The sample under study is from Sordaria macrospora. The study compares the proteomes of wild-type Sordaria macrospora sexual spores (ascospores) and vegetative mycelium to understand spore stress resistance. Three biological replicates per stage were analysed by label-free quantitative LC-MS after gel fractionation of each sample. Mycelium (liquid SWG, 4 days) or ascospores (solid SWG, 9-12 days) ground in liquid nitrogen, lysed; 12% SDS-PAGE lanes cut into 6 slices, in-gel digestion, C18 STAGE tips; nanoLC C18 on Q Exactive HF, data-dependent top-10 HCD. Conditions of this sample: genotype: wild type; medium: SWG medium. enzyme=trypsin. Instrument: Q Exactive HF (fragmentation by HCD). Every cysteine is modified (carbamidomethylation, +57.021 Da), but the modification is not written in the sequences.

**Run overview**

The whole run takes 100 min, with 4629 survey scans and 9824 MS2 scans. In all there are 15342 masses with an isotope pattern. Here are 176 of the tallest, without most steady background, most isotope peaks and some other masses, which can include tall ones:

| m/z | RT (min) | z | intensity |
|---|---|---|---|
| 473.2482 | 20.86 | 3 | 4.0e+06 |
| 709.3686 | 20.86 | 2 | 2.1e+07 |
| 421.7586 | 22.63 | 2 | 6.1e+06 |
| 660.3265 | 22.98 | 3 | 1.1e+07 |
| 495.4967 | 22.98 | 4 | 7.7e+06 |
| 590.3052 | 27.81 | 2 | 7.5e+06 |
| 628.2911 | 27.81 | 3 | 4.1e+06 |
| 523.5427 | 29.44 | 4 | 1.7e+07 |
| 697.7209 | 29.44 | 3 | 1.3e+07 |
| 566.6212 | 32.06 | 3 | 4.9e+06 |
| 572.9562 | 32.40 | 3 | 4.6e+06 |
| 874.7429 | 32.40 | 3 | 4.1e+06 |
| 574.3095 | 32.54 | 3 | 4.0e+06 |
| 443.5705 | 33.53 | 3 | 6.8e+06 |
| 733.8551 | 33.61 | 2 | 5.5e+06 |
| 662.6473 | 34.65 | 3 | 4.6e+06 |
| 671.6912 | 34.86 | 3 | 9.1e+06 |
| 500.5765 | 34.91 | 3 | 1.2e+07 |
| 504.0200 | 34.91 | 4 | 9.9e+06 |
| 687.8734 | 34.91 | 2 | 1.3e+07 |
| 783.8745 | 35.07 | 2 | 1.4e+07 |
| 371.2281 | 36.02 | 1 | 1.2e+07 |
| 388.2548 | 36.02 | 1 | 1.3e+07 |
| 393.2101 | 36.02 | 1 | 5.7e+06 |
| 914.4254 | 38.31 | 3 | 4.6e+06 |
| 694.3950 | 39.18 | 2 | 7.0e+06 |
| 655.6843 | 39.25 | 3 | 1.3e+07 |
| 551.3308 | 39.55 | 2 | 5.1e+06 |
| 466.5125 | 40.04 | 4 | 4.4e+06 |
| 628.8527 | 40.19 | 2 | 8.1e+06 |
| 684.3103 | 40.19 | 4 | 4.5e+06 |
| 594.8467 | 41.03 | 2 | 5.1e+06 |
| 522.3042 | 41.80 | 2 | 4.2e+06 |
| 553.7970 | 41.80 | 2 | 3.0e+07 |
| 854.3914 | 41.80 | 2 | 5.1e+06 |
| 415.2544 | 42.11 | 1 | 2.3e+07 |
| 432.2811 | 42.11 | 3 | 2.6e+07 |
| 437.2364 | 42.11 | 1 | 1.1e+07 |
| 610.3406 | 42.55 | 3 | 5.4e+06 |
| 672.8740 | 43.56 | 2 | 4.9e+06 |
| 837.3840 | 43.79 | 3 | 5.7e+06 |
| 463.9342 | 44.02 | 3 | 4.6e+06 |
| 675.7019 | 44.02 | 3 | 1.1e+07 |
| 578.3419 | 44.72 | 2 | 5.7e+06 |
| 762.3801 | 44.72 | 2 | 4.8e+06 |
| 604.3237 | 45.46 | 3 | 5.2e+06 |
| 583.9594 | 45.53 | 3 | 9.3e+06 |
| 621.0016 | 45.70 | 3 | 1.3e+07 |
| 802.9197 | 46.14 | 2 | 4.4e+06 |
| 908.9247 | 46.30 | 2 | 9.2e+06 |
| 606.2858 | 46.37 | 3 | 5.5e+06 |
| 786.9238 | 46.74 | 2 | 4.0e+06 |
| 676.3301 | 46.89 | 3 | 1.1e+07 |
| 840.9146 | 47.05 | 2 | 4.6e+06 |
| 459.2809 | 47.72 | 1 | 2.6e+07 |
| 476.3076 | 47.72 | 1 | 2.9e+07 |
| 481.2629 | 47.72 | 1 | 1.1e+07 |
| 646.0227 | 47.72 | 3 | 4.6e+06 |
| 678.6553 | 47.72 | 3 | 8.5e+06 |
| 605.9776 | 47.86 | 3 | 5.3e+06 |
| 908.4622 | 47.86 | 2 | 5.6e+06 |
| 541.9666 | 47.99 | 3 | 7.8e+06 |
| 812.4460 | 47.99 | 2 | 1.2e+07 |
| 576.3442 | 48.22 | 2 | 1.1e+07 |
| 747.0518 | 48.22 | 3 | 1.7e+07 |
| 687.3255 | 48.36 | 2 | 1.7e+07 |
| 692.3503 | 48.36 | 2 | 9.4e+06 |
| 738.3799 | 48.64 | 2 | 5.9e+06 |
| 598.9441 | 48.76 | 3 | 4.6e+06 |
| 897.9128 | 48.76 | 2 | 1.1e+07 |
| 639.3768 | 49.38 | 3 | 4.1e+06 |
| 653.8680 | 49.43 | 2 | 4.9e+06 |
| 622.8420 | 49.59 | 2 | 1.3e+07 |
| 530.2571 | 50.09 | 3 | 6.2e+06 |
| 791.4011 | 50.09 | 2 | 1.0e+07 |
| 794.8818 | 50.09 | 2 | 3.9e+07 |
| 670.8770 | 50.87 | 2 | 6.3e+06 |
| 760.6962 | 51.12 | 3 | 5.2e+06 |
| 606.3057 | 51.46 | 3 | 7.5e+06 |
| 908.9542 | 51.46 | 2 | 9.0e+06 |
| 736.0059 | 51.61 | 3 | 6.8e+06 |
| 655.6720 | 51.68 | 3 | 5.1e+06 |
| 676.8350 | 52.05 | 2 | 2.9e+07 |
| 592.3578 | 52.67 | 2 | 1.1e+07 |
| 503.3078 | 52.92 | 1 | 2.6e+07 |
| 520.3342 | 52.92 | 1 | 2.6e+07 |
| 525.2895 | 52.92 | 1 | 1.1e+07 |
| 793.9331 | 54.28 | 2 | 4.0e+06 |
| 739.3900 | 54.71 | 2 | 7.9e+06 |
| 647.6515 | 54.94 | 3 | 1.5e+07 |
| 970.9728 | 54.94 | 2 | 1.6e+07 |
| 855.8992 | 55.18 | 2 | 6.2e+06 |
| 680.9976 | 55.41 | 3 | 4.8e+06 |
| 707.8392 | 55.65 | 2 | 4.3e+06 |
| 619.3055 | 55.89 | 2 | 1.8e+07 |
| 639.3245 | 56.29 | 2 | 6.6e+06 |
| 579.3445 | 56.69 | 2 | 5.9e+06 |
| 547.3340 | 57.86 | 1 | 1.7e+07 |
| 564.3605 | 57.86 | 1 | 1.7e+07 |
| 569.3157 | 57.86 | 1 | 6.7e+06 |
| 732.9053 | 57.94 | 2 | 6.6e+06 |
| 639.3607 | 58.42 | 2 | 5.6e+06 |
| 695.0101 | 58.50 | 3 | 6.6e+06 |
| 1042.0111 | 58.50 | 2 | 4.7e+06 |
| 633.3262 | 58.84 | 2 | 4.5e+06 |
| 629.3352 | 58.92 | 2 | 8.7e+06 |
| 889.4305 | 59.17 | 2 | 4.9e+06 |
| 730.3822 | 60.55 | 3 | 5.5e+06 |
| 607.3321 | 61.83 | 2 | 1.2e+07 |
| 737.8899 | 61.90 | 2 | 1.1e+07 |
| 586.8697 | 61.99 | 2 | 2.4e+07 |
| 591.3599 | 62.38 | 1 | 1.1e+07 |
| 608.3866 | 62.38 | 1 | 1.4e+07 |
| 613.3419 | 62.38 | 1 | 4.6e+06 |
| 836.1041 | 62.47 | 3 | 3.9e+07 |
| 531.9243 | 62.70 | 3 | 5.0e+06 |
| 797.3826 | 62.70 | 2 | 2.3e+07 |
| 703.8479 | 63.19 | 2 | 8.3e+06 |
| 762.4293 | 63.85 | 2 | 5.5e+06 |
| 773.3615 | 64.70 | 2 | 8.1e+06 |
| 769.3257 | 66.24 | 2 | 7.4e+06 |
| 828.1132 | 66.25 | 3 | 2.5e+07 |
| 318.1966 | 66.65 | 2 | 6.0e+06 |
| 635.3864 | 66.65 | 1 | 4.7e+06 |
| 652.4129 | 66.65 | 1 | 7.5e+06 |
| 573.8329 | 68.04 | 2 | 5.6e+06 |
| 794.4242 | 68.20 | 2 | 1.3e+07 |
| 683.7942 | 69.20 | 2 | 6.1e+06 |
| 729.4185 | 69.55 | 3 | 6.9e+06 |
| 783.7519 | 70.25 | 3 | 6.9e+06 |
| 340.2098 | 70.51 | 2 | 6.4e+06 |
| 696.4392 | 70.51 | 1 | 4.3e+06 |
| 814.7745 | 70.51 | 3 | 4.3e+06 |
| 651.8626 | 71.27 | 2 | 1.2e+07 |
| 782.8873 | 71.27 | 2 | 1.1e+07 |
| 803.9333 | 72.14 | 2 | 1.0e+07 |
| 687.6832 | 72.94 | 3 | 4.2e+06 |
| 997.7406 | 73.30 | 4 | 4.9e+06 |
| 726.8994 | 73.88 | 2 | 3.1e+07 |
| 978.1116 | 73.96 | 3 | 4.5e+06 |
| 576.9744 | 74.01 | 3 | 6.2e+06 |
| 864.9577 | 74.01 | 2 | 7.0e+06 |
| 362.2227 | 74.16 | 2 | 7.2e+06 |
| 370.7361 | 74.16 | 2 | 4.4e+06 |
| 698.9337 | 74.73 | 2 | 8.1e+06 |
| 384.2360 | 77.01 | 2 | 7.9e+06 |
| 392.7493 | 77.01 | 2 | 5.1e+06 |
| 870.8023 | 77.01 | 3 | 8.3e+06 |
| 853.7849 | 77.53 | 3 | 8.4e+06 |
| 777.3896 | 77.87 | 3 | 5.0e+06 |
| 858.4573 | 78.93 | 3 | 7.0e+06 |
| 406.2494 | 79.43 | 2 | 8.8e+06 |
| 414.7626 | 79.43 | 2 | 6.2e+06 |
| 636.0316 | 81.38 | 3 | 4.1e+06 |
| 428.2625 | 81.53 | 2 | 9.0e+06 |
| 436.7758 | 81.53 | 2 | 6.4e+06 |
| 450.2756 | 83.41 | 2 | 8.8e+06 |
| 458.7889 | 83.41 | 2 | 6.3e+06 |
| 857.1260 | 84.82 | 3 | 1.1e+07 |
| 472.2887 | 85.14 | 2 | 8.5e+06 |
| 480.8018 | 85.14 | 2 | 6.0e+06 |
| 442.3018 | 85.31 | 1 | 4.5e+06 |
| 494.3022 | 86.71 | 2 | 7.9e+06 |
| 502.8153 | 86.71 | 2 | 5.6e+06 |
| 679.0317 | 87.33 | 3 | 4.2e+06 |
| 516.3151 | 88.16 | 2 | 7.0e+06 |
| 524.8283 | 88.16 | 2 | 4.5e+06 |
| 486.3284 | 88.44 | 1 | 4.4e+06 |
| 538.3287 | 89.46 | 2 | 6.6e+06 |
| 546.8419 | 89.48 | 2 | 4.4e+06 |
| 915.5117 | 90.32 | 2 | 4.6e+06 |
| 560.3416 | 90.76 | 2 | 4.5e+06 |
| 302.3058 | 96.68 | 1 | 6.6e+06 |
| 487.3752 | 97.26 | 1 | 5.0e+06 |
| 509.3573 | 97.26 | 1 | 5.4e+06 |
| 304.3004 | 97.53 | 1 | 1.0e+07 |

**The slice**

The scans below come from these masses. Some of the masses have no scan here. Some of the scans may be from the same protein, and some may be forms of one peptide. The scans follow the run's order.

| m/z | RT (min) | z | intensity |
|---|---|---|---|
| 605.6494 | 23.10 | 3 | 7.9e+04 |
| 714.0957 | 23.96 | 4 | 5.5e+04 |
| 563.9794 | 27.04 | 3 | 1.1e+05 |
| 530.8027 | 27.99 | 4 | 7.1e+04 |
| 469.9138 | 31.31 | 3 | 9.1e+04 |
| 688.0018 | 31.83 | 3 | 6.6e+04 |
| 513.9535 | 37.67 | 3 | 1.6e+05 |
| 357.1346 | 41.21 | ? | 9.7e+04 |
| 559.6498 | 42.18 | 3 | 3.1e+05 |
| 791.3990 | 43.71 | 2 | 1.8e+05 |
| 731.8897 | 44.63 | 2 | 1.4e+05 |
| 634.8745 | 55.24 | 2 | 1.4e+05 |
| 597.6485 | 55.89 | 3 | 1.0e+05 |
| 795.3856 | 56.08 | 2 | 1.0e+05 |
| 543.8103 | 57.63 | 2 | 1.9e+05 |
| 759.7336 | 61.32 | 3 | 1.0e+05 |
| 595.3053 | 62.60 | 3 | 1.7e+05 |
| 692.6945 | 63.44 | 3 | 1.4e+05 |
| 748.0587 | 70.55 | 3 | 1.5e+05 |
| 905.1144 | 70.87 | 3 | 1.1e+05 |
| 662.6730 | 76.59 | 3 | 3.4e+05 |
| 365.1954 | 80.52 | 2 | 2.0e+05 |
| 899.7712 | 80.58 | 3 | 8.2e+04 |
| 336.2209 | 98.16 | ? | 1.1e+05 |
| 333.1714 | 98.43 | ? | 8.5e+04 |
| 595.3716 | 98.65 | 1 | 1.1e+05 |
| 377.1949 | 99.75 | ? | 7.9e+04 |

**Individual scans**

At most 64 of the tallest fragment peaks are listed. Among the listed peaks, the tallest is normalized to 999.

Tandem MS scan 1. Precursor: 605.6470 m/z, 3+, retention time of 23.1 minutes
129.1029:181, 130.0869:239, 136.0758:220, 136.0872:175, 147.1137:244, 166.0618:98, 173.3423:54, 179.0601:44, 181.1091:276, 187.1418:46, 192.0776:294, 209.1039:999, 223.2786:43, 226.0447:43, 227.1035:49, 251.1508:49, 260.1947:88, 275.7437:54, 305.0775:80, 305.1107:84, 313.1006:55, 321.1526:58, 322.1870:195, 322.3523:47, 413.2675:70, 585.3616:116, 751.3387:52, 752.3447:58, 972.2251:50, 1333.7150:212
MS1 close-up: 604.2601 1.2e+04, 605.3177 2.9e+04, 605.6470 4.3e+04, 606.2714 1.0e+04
Best candidate: AHIGAGYYGTHTPEVIK with an M+1 precursor, probability 90%
From: Glycine cleavage system P protein (SMACR_05995, A0A8S8ZUT7)
Assignments:
129.1029  y1-H2O
130.0869  y1-NH3
136.0758  Y immonium
147.1137  y1
181.1091  a2
209.1039  b2
227.1035  internal-PE
251.1508  internal-HI
260.1947  y2
322.1870  b3
585.3616  y5

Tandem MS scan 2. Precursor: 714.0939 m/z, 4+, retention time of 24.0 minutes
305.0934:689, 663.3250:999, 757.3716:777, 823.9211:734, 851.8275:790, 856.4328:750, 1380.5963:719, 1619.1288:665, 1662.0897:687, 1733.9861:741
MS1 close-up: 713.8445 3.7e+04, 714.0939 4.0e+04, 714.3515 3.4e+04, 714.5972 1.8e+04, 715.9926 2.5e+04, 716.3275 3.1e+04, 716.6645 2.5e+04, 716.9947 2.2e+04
Best candidate: KVEDGEVVAVTEESKEETTEGQTETK with an M+1 precursor, probability 60% / other, probability 40%
From: Transfer RNA methyltransferase 82 (SMACR_00357, A0A8S8ZP27), if the peptide is right
Assignments:
663.3250  y6
757.3716  b7
856.4328  b8

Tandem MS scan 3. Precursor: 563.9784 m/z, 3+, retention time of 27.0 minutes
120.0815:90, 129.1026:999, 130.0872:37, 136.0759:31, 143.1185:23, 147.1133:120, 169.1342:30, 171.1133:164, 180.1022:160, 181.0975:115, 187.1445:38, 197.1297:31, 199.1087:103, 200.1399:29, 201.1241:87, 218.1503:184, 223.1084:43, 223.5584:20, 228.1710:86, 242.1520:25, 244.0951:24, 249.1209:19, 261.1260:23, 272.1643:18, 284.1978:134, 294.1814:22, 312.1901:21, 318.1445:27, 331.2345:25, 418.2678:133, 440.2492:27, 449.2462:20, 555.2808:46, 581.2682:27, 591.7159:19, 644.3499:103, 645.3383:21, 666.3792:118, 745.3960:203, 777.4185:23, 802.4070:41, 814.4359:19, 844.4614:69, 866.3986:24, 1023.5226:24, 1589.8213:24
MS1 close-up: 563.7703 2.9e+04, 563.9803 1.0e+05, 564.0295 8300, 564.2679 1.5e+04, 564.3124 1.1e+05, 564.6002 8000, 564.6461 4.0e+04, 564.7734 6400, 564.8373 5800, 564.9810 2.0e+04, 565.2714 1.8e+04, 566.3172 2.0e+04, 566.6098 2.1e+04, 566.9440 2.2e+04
Best candidate: EEVAILHKEFQAFK with an M+1 precursor, probability 25% / KTEQFQVSVSVAPAAK, probability 25% / other, probability 50%
Different peptides fit this precursor.
Assignments under the best match:
120.0815  F immonium
129.1026  y1-H2O
130.0872  y1-NH3
147.1133  y1
294.1814  y2
449.2462  y7++
666.3792  y11++
Likely also present: VALVTGGGAGIGR (2+, m/z 564.33): b2 171.1133, b3 284.1978, y8 644.3499, y9 745.3960, y10 844.4614

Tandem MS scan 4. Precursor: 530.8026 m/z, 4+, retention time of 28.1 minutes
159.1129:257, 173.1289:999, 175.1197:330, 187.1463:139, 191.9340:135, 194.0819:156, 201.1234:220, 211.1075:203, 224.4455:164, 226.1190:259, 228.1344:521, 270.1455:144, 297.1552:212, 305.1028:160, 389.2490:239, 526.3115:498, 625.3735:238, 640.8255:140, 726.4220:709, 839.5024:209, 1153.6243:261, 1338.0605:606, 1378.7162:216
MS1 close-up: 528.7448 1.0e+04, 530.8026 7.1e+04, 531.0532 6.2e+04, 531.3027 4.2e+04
Best candidate: VQSLSVKPQANELTVHTLR, probability 99%
From: Transfer RNA methyltransferase 82 (SMACR_00357, A0A8S8ZP27)
Assignments:
173.1289  internal-SL-CO
175.1197  y1
201.1234  internal-SL
211.1075  b2-NH3
226.1190  internal-PQ
228.1344  b2
297.1552  b3-H2O
389.2490  y3
526.3115  y4
625.3735  y5
726.4220  y6
839.5024  b8
1153.6243  y10
1378.7162  y12

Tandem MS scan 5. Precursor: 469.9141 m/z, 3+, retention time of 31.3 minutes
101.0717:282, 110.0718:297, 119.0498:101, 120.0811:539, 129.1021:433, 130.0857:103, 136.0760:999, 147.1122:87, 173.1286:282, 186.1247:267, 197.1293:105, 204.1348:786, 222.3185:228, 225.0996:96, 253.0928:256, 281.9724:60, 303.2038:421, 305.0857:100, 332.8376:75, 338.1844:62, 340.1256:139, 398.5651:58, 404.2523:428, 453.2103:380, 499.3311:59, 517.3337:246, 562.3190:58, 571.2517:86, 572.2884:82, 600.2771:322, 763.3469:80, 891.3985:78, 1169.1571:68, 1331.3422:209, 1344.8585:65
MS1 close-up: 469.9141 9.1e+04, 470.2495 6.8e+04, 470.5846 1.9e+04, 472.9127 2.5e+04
Best candidate: LSHDFYQITVGK, probability 99%
From: Adenosine deaminase domain-containing protein (SMACR_07113, A0A8S8ZWW9)
Assignments:
101.0717  Q immonium
110.0718  H immonium
120.0811  F immonium
129.1021  y1-H2O
130.0857  y1-NH3
136.0760  Y immonium
147.1122  y1
173.1286  a2
186.1247  y2-H2O
204.1348  y2
225.0996  internal-SH
253.0928  internal-HD
303.2038  y3
338.1844  b3
340.1256  internal-SHD
404.2523  y4
453.2103  b4
499.3311  y5-H2O
517.3337  y5
572.2884  a5
600.2771  b5
763.3469  b6
891.3985  b7

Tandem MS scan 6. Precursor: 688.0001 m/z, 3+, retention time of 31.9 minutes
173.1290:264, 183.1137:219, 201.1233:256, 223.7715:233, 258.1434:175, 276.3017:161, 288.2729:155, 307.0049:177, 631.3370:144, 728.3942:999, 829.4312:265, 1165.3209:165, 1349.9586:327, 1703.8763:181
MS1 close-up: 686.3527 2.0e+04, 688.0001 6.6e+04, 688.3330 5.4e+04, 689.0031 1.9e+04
Best candidate: VTEAAEDDSTTLTPQDLQK, probability 60% / other, probability 40%
From: Transfer RNA methyltransferase 82 (SMACR_00357, A0A8S8ZP27), if the peptide is right
Assignments:
173.1290  a2
183.1137  b2-H2O
201.1233  b2
258.1434  y2-NH3
631.3370  y5
728.3942  y6
829.4312  y7

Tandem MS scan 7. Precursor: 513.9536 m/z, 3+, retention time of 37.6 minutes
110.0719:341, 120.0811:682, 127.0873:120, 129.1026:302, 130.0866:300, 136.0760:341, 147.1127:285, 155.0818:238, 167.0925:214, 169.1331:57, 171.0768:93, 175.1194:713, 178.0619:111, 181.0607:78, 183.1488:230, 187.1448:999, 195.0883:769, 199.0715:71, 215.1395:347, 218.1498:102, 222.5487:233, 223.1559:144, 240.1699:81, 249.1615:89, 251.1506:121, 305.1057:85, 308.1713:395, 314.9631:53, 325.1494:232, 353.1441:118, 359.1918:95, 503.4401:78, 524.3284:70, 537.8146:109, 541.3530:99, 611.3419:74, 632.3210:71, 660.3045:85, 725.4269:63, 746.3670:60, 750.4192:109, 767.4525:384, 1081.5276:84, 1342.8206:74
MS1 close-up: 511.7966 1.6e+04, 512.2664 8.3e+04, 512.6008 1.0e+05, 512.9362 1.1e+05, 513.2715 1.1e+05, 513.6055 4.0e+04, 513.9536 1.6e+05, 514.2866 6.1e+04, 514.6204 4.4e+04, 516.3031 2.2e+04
Best candidate: (pyro)-QSGPLGHLPEPLRR, probability 99%
From: Glycine cleavage system P protein (SMACR_05995, A0A8S8ZUT7)
Assignments:
110.0719  H immonium
171.0768  a2
175.1194  y1
181.0607  b2-H2O
199.0715  b2
308.1713  internal-LGH
325.1494  a4
353.1441  b4
524.3284  y4-NH3
537.8146  y9++
541.3530  y4
660.3045  b7
750.4192  y6-NH3
767.4525  y6

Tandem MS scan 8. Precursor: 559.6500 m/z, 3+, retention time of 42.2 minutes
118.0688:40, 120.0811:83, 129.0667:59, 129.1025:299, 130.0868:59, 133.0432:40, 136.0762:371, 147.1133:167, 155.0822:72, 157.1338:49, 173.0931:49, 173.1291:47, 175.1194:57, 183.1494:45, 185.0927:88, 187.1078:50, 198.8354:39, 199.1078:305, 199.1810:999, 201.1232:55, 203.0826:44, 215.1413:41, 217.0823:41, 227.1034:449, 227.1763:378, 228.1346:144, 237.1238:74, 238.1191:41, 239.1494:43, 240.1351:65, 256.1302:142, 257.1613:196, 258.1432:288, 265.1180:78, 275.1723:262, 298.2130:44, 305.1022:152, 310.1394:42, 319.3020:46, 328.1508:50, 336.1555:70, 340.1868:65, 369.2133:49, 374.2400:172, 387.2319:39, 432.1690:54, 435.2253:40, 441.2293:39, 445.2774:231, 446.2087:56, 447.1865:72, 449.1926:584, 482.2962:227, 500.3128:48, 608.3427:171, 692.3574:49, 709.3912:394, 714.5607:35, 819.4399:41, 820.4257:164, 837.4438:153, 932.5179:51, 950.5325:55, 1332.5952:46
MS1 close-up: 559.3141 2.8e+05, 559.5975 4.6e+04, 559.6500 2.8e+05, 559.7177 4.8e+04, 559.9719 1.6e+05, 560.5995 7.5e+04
Best candidate: LIATTPELQTYAVQK with an M+1 precursor, probability 99%
From: AP-1 complex subunit gamma (SMACR_04465, A0A8S8ZWY4)
Assignments:
129.1025  y1-H2O
130.0868  y1-NH3
136.0762  Y immonium
147.1133  y1
155.0822  internal-AT-H2O
173.0931  internal-AT
199.1078  internal-TP
199.1810  a2
227.1034  internal-PE
227.1763  b2
228.1346  internal-VQ
237.1238  internal-TY-CO
257.1613  y2-H2O
258.1432  y2-NH3
265.1180  internal-TY
275.1723  y2
298.2130  b3
310.1394  internal-TPE-H2O
328.1508  internal-TPE
336.1555  internal-TYA
340.1868  internal-PEL
374.2400  y3
435.2253  internal-TYAV
445.2774  y4
482.2962  b5-H2O
500.3128  b5
608.3427  y5
692.3574  y6-NH3
709.3912  y6
819.4399  y7-H2O
820.4257  y7-NH3
837.4438  y7
932.5179  y8-H2O
950.5325  y8

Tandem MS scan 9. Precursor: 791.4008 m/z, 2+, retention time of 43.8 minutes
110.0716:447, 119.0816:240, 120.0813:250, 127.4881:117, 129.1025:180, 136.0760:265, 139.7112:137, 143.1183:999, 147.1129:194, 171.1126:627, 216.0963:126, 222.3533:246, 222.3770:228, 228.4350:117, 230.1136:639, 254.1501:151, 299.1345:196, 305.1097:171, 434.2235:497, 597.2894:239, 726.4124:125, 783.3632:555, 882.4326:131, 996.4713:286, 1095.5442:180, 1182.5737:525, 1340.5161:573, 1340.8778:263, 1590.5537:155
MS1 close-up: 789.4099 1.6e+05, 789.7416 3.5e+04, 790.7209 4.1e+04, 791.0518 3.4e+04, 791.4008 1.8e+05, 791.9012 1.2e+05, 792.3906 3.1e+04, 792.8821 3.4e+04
Best candidate: GITQSVNVWYTADK, probability 99%
From: Uncharacterized protein (SMACR_06414, A0A8S8ZIA6)
Assignments:
129.1025  y1-H2O
136.0760  Y immonium
143.1183  a2
147.1129  y1
171.1126  b2
216.0963  internal-QS
230.1136  internal-TQ
254.1501  b3-H2O
434.2235  y4
597.2894  y5
783.3632  y6
882.4326  y7
996.4713  y8
1095.5442  y9
1182.5737  y10

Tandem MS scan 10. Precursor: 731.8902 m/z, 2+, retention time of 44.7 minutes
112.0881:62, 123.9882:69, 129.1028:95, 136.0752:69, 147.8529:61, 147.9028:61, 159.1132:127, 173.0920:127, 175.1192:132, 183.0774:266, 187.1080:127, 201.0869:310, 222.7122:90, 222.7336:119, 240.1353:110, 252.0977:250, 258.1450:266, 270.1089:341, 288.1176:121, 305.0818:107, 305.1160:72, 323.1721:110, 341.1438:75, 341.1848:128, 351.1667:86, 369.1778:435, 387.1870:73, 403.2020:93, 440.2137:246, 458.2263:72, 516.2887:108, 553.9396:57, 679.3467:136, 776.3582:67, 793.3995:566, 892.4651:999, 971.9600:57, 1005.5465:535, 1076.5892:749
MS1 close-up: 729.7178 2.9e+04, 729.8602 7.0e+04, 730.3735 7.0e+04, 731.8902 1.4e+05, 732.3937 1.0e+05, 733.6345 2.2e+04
Best candidate: EASVAIVNYINNR, probability 99%
From: Uncharacterized protein (SMACR_06414, A0A8S8ZIA6)
Assignments:
112.0881  R-NH3 immonium
136.0752  Y immonium
159.1132  internal-SV-CO
173.0920  a2
175.1192  y1
183.0774  b2-H2O
187.1080  internal-SV
201.0869  b2
240.1353  internal-ASV-H2O
258.1450  internal-ASV
270.1089  b3-H2O
288.1176  b3
369.1778  b4-H2O
387.1870  b4
403.2020  y3
440.2137  b5-H2O
458.2263  b5
516.2887  y4
679.3467  y5
776.3582  y6-NH3
793.3995  y6
892.4651  y7
1005.5465  y8
1076.5892  y9

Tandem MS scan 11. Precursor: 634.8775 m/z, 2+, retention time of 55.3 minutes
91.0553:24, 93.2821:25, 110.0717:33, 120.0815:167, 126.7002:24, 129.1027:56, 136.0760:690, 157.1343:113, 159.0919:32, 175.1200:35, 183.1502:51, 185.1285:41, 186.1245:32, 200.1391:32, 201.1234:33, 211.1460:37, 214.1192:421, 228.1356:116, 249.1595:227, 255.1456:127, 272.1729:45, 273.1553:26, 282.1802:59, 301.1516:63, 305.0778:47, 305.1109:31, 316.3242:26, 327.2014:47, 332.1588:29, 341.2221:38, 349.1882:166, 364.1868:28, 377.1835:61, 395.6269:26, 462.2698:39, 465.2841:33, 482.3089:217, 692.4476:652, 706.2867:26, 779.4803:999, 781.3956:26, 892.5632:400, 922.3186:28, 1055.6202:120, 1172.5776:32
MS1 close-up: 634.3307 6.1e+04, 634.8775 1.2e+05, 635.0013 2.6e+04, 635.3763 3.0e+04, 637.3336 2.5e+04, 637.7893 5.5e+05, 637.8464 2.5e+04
Best candidate: GGVYISPLPLPR, probability 90%
From: Nucleoporin NUP37 (SMACR_12120, A0A8S8ZJ34)
Assignments:
136.0760  Y immonium
175.1200  y1
183.1502  internal-PL-CO
186.1245  a3
201.1234  internal-IS
211.1460  internal-PL
214.1192  b3
255.1456  y2-NH3
272.1729  y2
349.1882  a4
364.1868  internal-YIS
377.1835  b4
465.2841  y4-NH3
482.3089  y4
692.4476  y6
779.4803  y7
892.5632  y8
1055.6202  y9

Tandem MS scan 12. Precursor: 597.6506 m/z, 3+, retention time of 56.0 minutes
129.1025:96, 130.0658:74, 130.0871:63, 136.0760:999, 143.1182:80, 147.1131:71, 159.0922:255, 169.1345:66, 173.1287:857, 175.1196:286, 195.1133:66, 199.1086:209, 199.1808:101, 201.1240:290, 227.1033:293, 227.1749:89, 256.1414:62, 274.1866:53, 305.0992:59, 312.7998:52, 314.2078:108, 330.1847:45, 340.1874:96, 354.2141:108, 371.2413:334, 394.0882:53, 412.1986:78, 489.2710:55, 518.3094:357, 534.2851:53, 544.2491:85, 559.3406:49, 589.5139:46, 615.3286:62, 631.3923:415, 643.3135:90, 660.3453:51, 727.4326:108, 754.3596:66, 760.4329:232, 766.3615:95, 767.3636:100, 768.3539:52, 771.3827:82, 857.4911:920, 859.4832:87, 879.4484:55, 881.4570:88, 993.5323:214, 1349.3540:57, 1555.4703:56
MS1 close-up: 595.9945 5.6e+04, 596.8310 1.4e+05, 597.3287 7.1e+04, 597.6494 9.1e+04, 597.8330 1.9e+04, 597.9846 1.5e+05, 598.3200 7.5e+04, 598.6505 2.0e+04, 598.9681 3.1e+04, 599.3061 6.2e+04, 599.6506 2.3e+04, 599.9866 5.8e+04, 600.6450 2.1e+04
Best candidate: KNDWVQYPELFPVR, probability 90%
From: Glycine cleavage system P protein (SMACR_05995, A0A8S8ZUT7)
Assignments:
136.0760  Y immonium
159.0922  W immonium
175.1196  y1
199.1086  internal-PE-CO
227.1033  internal-PE
274.1866  y2
340.1874  internal-PEL
354.2141  y3-NH3
371.2413  y3
518.3094  y4
544.2491  b4
615.3286  y10-H2O++
631.3923  y5
643.3135  b5
754.3596  b6-NH3
760.4329  y6
771.3827  b6
857.4911  y7

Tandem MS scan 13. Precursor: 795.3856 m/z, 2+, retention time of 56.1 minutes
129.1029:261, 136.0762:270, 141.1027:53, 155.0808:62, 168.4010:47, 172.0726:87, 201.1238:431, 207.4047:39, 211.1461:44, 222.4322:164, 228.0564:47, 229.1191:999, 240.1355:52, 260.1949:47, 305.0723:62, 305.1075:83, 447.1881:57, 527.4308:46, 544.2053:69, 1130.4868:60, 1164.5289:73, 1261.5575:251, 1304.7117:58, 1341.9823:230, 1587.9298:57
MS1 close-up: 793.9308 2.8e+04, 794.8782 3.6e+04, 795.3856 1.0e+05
Best candidate: unidentified

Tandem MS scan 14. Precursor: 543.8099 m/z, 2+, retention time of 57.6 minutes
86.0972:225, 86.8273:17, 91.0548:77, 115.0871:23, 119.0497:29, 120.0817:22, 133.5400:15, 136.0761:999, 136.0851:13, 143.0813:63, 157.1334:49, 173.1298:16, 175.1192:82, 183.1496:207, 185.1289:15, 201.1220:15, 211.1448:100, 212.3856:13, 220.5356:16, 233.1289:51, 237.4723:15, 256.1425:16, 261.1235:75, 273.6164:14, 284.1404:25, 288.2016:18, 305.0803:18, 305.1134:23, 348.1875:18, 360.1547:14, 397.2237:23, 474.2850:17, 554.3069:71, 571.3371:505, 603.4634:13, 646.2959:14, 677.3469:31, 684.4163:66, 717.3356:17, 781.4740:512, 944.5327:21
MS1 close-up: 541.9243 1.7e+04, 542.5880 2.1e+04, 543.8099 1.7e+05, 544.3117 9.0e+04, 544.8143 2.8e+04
Best candidate: AAYPLPWLR, probability 99%
From: Glycine cleavage system P protein (SMACR_05995, A0A8S8ZUT7)
Assignments:
86.0972  L/I immonium
115.0871  a2
136.0761  Y immonium
143.0813  b2
175.1192  y1
183.1496  internal-PL-CO
211.1448  internal-PL
233.1289  internal-YP-CO
256.1425  internal-PW-CO
261.1235  internal-YP
284.1404  internal-PW
288.2016  y2
397.2237  internal-LPW
474.2850  y3
554.3069  y4-NH3
571.3371  y4
684.4163  y5
781.4740  y6
944.5327  y7

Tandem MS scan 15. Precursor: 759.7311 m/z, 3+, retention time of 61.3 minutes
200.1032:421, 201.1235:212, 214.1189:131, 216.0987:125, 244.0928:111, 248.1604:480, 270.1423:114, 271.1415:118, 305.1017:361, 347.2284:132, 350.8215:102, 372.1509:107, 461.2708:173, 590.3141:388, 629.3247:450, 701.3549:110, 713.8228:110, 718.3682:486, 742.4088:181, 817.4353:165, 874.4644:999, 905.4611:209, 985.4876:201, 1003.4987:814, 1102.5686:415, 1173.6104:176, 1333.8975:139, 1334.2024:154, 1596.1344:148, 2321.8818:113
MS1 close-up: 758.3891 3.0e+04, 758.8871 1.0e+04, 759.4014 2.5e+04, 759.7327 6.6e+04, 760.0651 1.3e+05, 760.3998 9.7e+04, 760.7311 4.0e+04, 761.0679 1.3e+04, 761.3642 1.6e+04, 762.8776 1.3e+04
Best candidate: LSSQAAALYAQAVEGVQENVTK, probability 99%
From: BRO domain-containing protein 1 (SMACR_01835, A0A8S9A5V3)
Assignments:
200.1032  internal-QA
201.1235  b2
214.1189  internal-NV
216.0987  internal-SQ
244.0928  internal-EN
248.1604  y2
270.1423  b3-H2O
271.1415  internal-QAA
347.2284  y3
372.1509  internal-QEN
461.2708  y4
590.3141  y5
629.3247  b7
718.3682  y6
742.4088  b8
817.4353  y7
874.4644  y8
985.4876  y9-H2O
1003.4987  y9
1102.5686  y10
1173.6104  y11

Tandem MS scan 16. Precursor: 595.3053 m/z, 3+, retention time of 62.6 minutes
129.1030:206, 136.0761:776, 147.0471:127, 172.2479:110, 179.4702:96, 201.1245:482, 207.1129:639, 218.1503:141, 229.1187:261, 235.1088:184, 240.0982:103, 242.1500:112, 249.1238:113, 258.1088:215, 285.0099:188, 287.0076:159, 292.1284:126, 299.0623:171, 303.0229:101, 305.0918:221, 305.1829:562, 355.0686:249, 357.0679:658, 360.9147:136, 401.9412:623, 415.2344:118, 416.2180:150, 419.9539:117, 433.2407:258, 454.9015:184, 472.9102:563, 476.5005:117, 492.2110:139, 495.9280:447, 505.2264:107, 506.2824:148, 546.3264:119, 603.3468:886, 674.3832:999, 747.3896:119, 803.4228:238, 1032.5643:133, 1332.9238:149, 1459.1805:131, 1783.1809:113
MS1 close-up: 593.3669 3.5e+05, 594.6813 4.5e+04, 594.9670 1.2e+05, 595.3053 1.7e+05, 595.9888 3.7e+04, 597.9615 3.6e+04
Best candidate: AYQEFLDLEAGLQSAK with an M+1 precursor, probability 99%
From: BRO domain-containing protein 1 (SMACR_01835, A0A8S9A5V3)
Assignments:
129.1030  y1-H2O
136.0761  Y immonium
201.1245  y2-NH3
207.1129  a2
218.1503  y2
229.1187  internal-LD
235.1088  b2
240.0982  internal-QE-H2O
242.1500  internal-LQ
258.1088  internal-QE
292.1284  internal-YQ
305.1829  y3
415.2344  y4-H2O
416.2180  y4-NH3
433.2407  y4
492.2110  b4
505.2264  internal-EFLD
546.3264  y5
603.3468  y6
674.3832  y7
803.4228  y8

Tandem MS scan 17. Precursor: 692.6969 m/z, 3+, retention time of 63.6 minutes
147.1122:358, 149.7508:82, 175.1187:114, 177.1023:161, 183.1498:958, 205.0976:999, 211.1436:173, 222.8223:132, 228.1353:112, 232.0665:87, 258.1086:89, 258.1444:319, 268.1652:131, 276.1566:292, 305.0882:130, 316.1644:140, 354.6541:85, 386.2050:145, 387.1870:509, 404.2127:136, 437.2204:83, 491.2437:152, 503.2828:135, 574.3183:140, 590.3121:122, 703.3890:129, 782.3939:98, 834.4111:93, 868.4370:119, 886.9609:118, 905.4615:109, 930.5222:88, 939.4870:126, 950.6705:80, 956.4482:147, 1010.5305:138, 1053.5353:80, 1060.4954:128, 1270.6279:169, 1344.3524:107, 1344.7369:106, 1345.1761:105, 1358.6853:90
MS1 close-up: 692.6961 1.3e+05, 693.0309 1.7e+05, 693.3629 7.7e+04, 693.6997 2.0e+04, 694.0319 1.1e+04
Best candidate: FGVPLGFGGPHAAFFAVQEK, probability 99%
From: Glycine cleavage system P protein (SMACR_05995, A0A8S8ZUT7)
Assignments:
147.1122  y1
177.1023  a2
183.1498  internal-PL-CO
205.0976  b2
211.1436  internal-PL
228.1353  internal-VQ
258.1086  internal-QE
258.1444  y2-H2O
268.1652  internal-PLG
276.1566  y2
386.2050  y3-H2O
387.1870  y3-NH3
404.2127  y3
437.2204  internal-AAFF
503.2828  y4
574.3183  y5
886.9609  y17++
939.4870  y8
1010.5305  y9
1358.6853  y13

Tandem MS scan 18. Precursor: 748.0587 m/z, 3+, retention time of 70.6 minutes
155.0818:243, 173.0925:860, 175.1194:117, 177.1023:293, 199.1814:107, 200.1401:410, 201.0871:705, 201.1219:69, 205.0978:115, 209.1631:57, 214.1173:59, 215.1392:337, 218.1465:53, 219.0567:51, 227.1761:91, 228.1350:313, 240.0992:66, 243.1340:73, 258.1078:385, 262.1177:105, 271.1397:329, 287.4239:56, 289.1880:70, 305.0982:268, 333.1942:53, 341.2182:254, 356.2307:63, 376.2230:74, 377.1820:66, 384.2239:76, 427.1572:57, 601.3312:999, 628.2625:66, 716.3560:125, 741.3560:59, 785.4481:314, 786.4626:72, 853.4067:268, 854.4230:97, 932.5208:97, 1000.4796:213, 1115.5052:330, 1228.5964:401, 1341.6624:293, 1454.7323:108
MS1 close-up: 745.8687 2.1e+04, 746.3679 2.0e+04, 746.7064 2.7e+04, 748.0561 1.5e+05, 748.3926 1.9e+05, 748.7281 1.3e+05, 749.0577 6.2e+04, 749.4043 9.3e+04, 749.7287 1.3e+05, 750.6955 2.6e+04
Best candidate: AEGFGVNILILDFHDPQSAAK, probability 99%
From: Glycine cleavage system P protein (SMACR_05995, A0A8S8ZUT7)
Assignments:
173.0925  a2
177.1023  internal-GF-CO
199.1814  internal-IL-CO
200.1401  y2-H2O
201.0871  b2
201.1219  y2-NH3
205.0978  internal-GF
214.1173  internal-VN
218.1465  y2
227.1761  internal-IL
228.1350  internal-NI
240.0992  b3-H2O
258.1078  b3
262.1177  internal-GFG
271.1397  internal-GVN
289.1880  y3
341.2182  internal-NIL
376.2230  y4
384.2239  internal-GVNI
601.3312  y6
716.3560  y7
853.4067  y8
1000.4796  y9
1115.5052  y10
1228.5964  y11
1341.6624  y12

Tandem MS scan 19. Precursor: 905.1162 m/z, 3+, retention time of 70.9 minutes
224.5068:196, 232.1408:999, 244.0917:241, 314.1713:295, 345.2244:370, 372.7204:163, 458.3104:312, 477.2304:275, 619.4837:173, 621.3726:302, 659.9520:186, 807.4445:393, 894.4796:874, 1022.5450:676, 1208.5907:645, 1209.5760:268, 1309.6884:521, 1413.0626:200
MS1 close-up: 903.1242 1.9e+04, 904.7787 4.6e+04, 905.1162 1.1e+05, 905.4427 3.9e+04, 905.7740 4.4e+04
Best candidate: AIEYLNQSVAADQTDAQSWYLLGR with an M+1 precursor, probability 80% / AIEYLN(deam)QSVAADQTDAQSWYLLGR, probability 5% / other, probability 15%
A deamidated peptide is hard to tell from a heavier isotope of the unmodified one.
From: Uncharacterized protein (SMACR_04199, A0A8S8ZGA8)
Assignments under the best match:
232.1408  y2
244.0917  internal-DQ
314.1713  b3
345.2244  y3
458.3104  y4
477.2304  b4
621.3726  y5
807.4445  y6
894.4796  y7
1022.5450  y8
1208.5907  y10

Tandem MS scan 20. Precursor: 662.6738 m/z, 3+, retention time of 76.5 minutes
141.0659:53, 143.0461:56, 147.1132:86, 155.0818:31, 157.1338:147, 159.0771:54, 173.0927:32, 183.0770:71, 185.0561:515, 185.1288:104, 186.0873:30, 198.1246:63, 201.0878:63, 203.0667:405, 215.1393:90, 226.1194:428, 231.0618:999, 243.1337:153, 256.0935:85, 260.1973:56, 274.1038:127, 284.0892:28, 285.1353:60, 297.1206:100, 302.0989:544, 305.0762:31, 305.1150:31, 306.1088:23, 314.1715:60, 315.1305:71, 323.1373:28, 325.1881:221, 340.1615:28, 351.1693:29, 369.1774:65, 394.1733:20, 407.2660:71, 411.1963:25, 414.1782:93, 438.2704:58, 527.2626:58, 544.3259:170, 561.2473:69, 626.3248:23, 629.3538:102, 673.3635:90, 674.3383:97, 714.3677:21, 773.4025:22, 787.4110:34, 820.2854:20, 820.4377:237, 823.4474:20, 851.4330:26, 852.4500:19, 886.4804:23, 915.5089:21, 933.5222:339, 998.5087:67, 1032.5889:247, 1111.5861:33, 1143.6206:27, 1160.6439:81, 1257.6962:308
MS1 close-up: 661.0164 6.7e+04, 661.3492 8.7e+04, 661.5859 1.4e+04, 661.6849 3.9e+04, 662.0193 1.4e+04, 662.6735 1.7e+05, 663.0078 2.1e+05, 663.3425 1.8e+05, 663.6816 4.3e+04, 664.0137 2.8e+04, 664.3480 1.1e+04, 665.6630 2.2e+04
Best candidate: DDALEANPQVIFEHFLK, probability 99%
From: Glycine cleavage system P protein (SMACR_05995, A0A8S8ZUT7)
Assignments:
147.1132  y1
157.1338  internal-AL-CO
173.0927  internal-EA-CO
183.0770  internal-EA-H2O
185.1288  internal-AL
186.0873  internal-AN
198.1246  internal-PQ-CO
201.0878  internal-EA
203.0667  a2
215.1393  internal-LE-CO
226.1194  internal-PQ
231.0618  b2
243.1337  internal-LE
260.1973  y2
274.1038  a3
284.0892  b3-H2O
285.1353  internal-HF
297.1206  internal-EAN-H2O
302.0989  b3
314.1715  internal-ALE
315.1305  internal-EAN
325.1881  internal-PQV
340.1615  internal-NPQ
407.2660  y3
411.1963  internal-ANPQ
414.1782  internal-FEH
438.2704  internal-PQVI
527.2626  internal-IFEH
544.3259  y4
561.2473  internal-FEHF
629.3538  y10++
673.3635  y5
820.4377  y6
915.5089  y7-H2O
933.5222  y7
1032.5889  y8
1143.6206  y9-NH3
1160.6439  y9
1257.6962  y10

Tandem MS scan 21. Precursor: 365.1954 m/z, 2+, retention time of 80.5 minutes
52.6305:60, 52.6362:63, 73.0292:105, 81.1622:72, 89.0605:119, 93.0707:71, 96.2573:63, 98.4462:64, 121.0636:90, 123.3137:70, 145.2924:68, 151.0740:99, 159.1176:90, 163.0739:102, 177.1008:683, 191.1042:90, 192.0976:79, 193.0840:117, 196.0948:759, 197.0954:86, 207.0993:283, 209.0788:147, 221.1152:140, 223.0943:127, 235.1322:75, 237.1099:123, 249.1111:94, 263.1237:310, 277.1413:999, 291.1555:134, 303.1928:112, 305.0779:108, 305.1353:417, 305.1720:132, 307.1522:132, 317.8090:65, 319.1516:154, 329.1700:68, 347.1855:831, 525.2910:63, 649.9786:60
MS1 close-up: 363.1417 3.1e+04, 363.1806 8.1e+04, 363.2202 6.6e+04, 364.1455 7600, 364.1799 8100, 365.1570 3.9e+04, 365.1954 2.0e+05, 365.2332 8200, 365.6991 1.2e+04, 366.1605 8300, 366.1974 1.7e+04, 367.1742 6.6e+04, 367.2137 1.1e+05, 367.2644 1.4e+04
Best candidate: not identified

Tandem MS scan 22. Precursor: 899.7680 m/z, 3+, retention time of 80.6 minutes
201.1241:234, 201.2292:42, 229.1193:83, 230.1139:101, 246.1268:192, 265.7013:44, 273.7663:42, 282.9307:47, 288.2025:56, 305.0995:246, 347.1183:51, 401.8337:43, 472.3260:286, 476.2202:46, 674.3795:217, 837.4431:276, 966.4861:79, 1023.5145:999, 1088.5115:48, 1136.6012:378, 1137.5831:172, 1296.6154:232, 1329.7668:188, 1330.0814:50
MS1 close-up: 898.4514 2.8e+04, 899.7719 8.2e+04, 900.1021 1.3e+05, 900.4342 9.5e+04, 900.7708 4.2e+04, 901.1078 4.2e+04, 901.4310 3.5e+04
Best candidate: DITQESLTQAGAWCIGEYSDALLR, probability 90%
From: AP-1 complex subunit gamma (SMACR_04465, A0A8S8ZWY4)
Assignments:
201.1241  a2
229.1193  b2
230.1139  internal-TQ
288.2025  y2
347.1183  internal-WC
472.3260  y4
674.3795  y6
837.4431  y7
966.4861  y8
1023.5145  y9
1136.6012  y10
1296.6154  y11

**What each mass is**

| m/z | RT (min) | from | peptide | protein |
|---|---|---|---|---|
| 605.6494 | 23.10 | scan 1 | AHIGAGYYGTHTPEVIK with an M+1 precursor | Glycine cleavage system P protein (A0A8S8ZUT7) |
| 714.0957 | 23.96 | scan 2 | KVEDGEVVAVTEESKEETTEGQTETK with an M+1 precursor (uncertain) | Transfer RNA methyltransferase 82 (A0A8S8ZP27), if the peptide is right |
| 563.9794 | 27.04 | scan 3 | EEVAILHKEFQAFK with an M+1 precursor (only a guess) | - |
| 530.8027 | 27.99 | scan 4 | VQSLSVKPQANELTVHTLR | Transfer RNA methyltransferase 82 (A0A8S8ZP27) |
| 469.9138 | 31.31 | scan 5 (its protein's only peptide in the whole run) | LSHDFYQITVGK | Adenosine deaminase domain-containing protein (A0A8S8ZWW9) (rests on one peptide) |
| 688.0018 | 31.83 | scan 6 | VTEAAEDDSTTLTPQDLQK (uncertain) | Transfer RNA methyltransferase 82 (A0A8S8ZP27), if the peptide is right |
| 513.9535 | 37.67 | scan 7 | (pyro)-QSGPLGHLPEPLRR | Glycine cleavage system P protein (A0A8S8ZUT7) |
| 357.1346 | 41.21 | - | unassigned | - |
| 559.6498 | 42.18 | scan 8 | LIATTPELQTYAVQK with an M+1 precursor | AP-1 complex subunit gamma (A0A8S8ZWY4) |
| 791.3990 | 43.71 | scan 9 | GITQSVNVWYTADK | Uncharacterized protein (A0A8S8ZIA6) |
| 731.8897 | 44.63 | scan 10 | EASVAIVNYINNR | Uncharacterized protein (A0A8S8ZIA6) |
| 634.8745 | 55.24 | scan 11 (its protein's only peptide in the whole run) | GGVYISPLPLPR | Nucleoporin NUP37 (A0A8S8ZJ34) (rests on one peptide) |
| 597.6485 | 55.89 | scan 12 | KNDWVQYPELFPVR | Glycine cleavage system P protein (A0A8S8ZUT7) |
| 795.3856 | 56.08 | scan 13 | unassigned | - |
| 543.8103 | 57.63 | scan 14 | AAYPLPWLR | Glycine cleavage system P protein (A0A8S8ZUT7) |
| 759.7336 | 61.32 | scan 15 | LSSQAAALYAQAVEGVQENVTK | BRO domain-containing protein 1 (A0A8S9A5V3) |
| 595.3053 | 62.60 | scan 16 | AYQEFLDLEAGLQSAK with an M+1 precursor | BRO domain-containing protein 1 (A0A8S9A5V3) |
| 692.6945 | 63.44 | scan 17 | FGVPLGFGGPHAAFFAVQEK | Glycine cleavage system P protein (A0A8S8ZUT7) |
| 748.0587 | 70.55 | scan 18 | AEGFGVNILILDFHDPQSAAK | Glycine cleavage system P protein (A0A8S8ZUT7) |
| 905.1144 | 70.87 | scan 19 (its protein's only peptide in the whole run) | AIEYLNQSVAADQTDAQSWYLLGR with an M+1 precursor (uncertain) | Uncharacterized protein (A0A8S8ZGA8) (rests on one peptide) |
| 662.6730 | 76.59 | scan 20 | DDALEANPQVIFEHFLK | Glycine cleavage system P protein (A0A8S8ZUT7) |
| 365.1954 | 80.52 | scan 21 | unassigned | - |
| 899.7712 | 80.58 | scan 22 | DITQESLTQAGAWCIGEYSDALLR | AP-1 complex subunit gamma (A0A8S8ZWY4) |
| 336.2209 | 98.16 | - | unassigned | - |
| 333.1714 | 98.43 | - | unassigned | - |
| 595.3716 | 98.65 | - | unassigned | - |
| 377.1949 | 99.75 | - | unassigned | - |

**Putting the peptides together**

- Scans 1, 7, 12, 14, 17, 18 and 20: 7 peptides of Glycine cleavage system P protein (SMACR_05995, A0A8S8ZUT7). These scans cover residues 65-78, 167-183, 279-299, 342-361, 529-545, 553-566 and 1022-1030 of its 1071 residues.
- Scans 8 and 22: 2 peptides of AP-1 complex subunit gamma (SMACR_04465, A0A8S8ZWY4). These scans cover residues 449-463 and 471-494 of its 841 residues.
- Scans 9 and 10: 2 peptides of Uncharacterized protein (SMACR_06414, A0A8S8ZIA6). These scans cover residues 62-74 and 606-619 of its 653 residues.
- Scans 15 and 16: 2 peptides of BRO domain-containing protein 1 (SMACR_01835, A0A8S9A5V3). These scans cover residues 203-224 and 708-723 of its 1011 residues.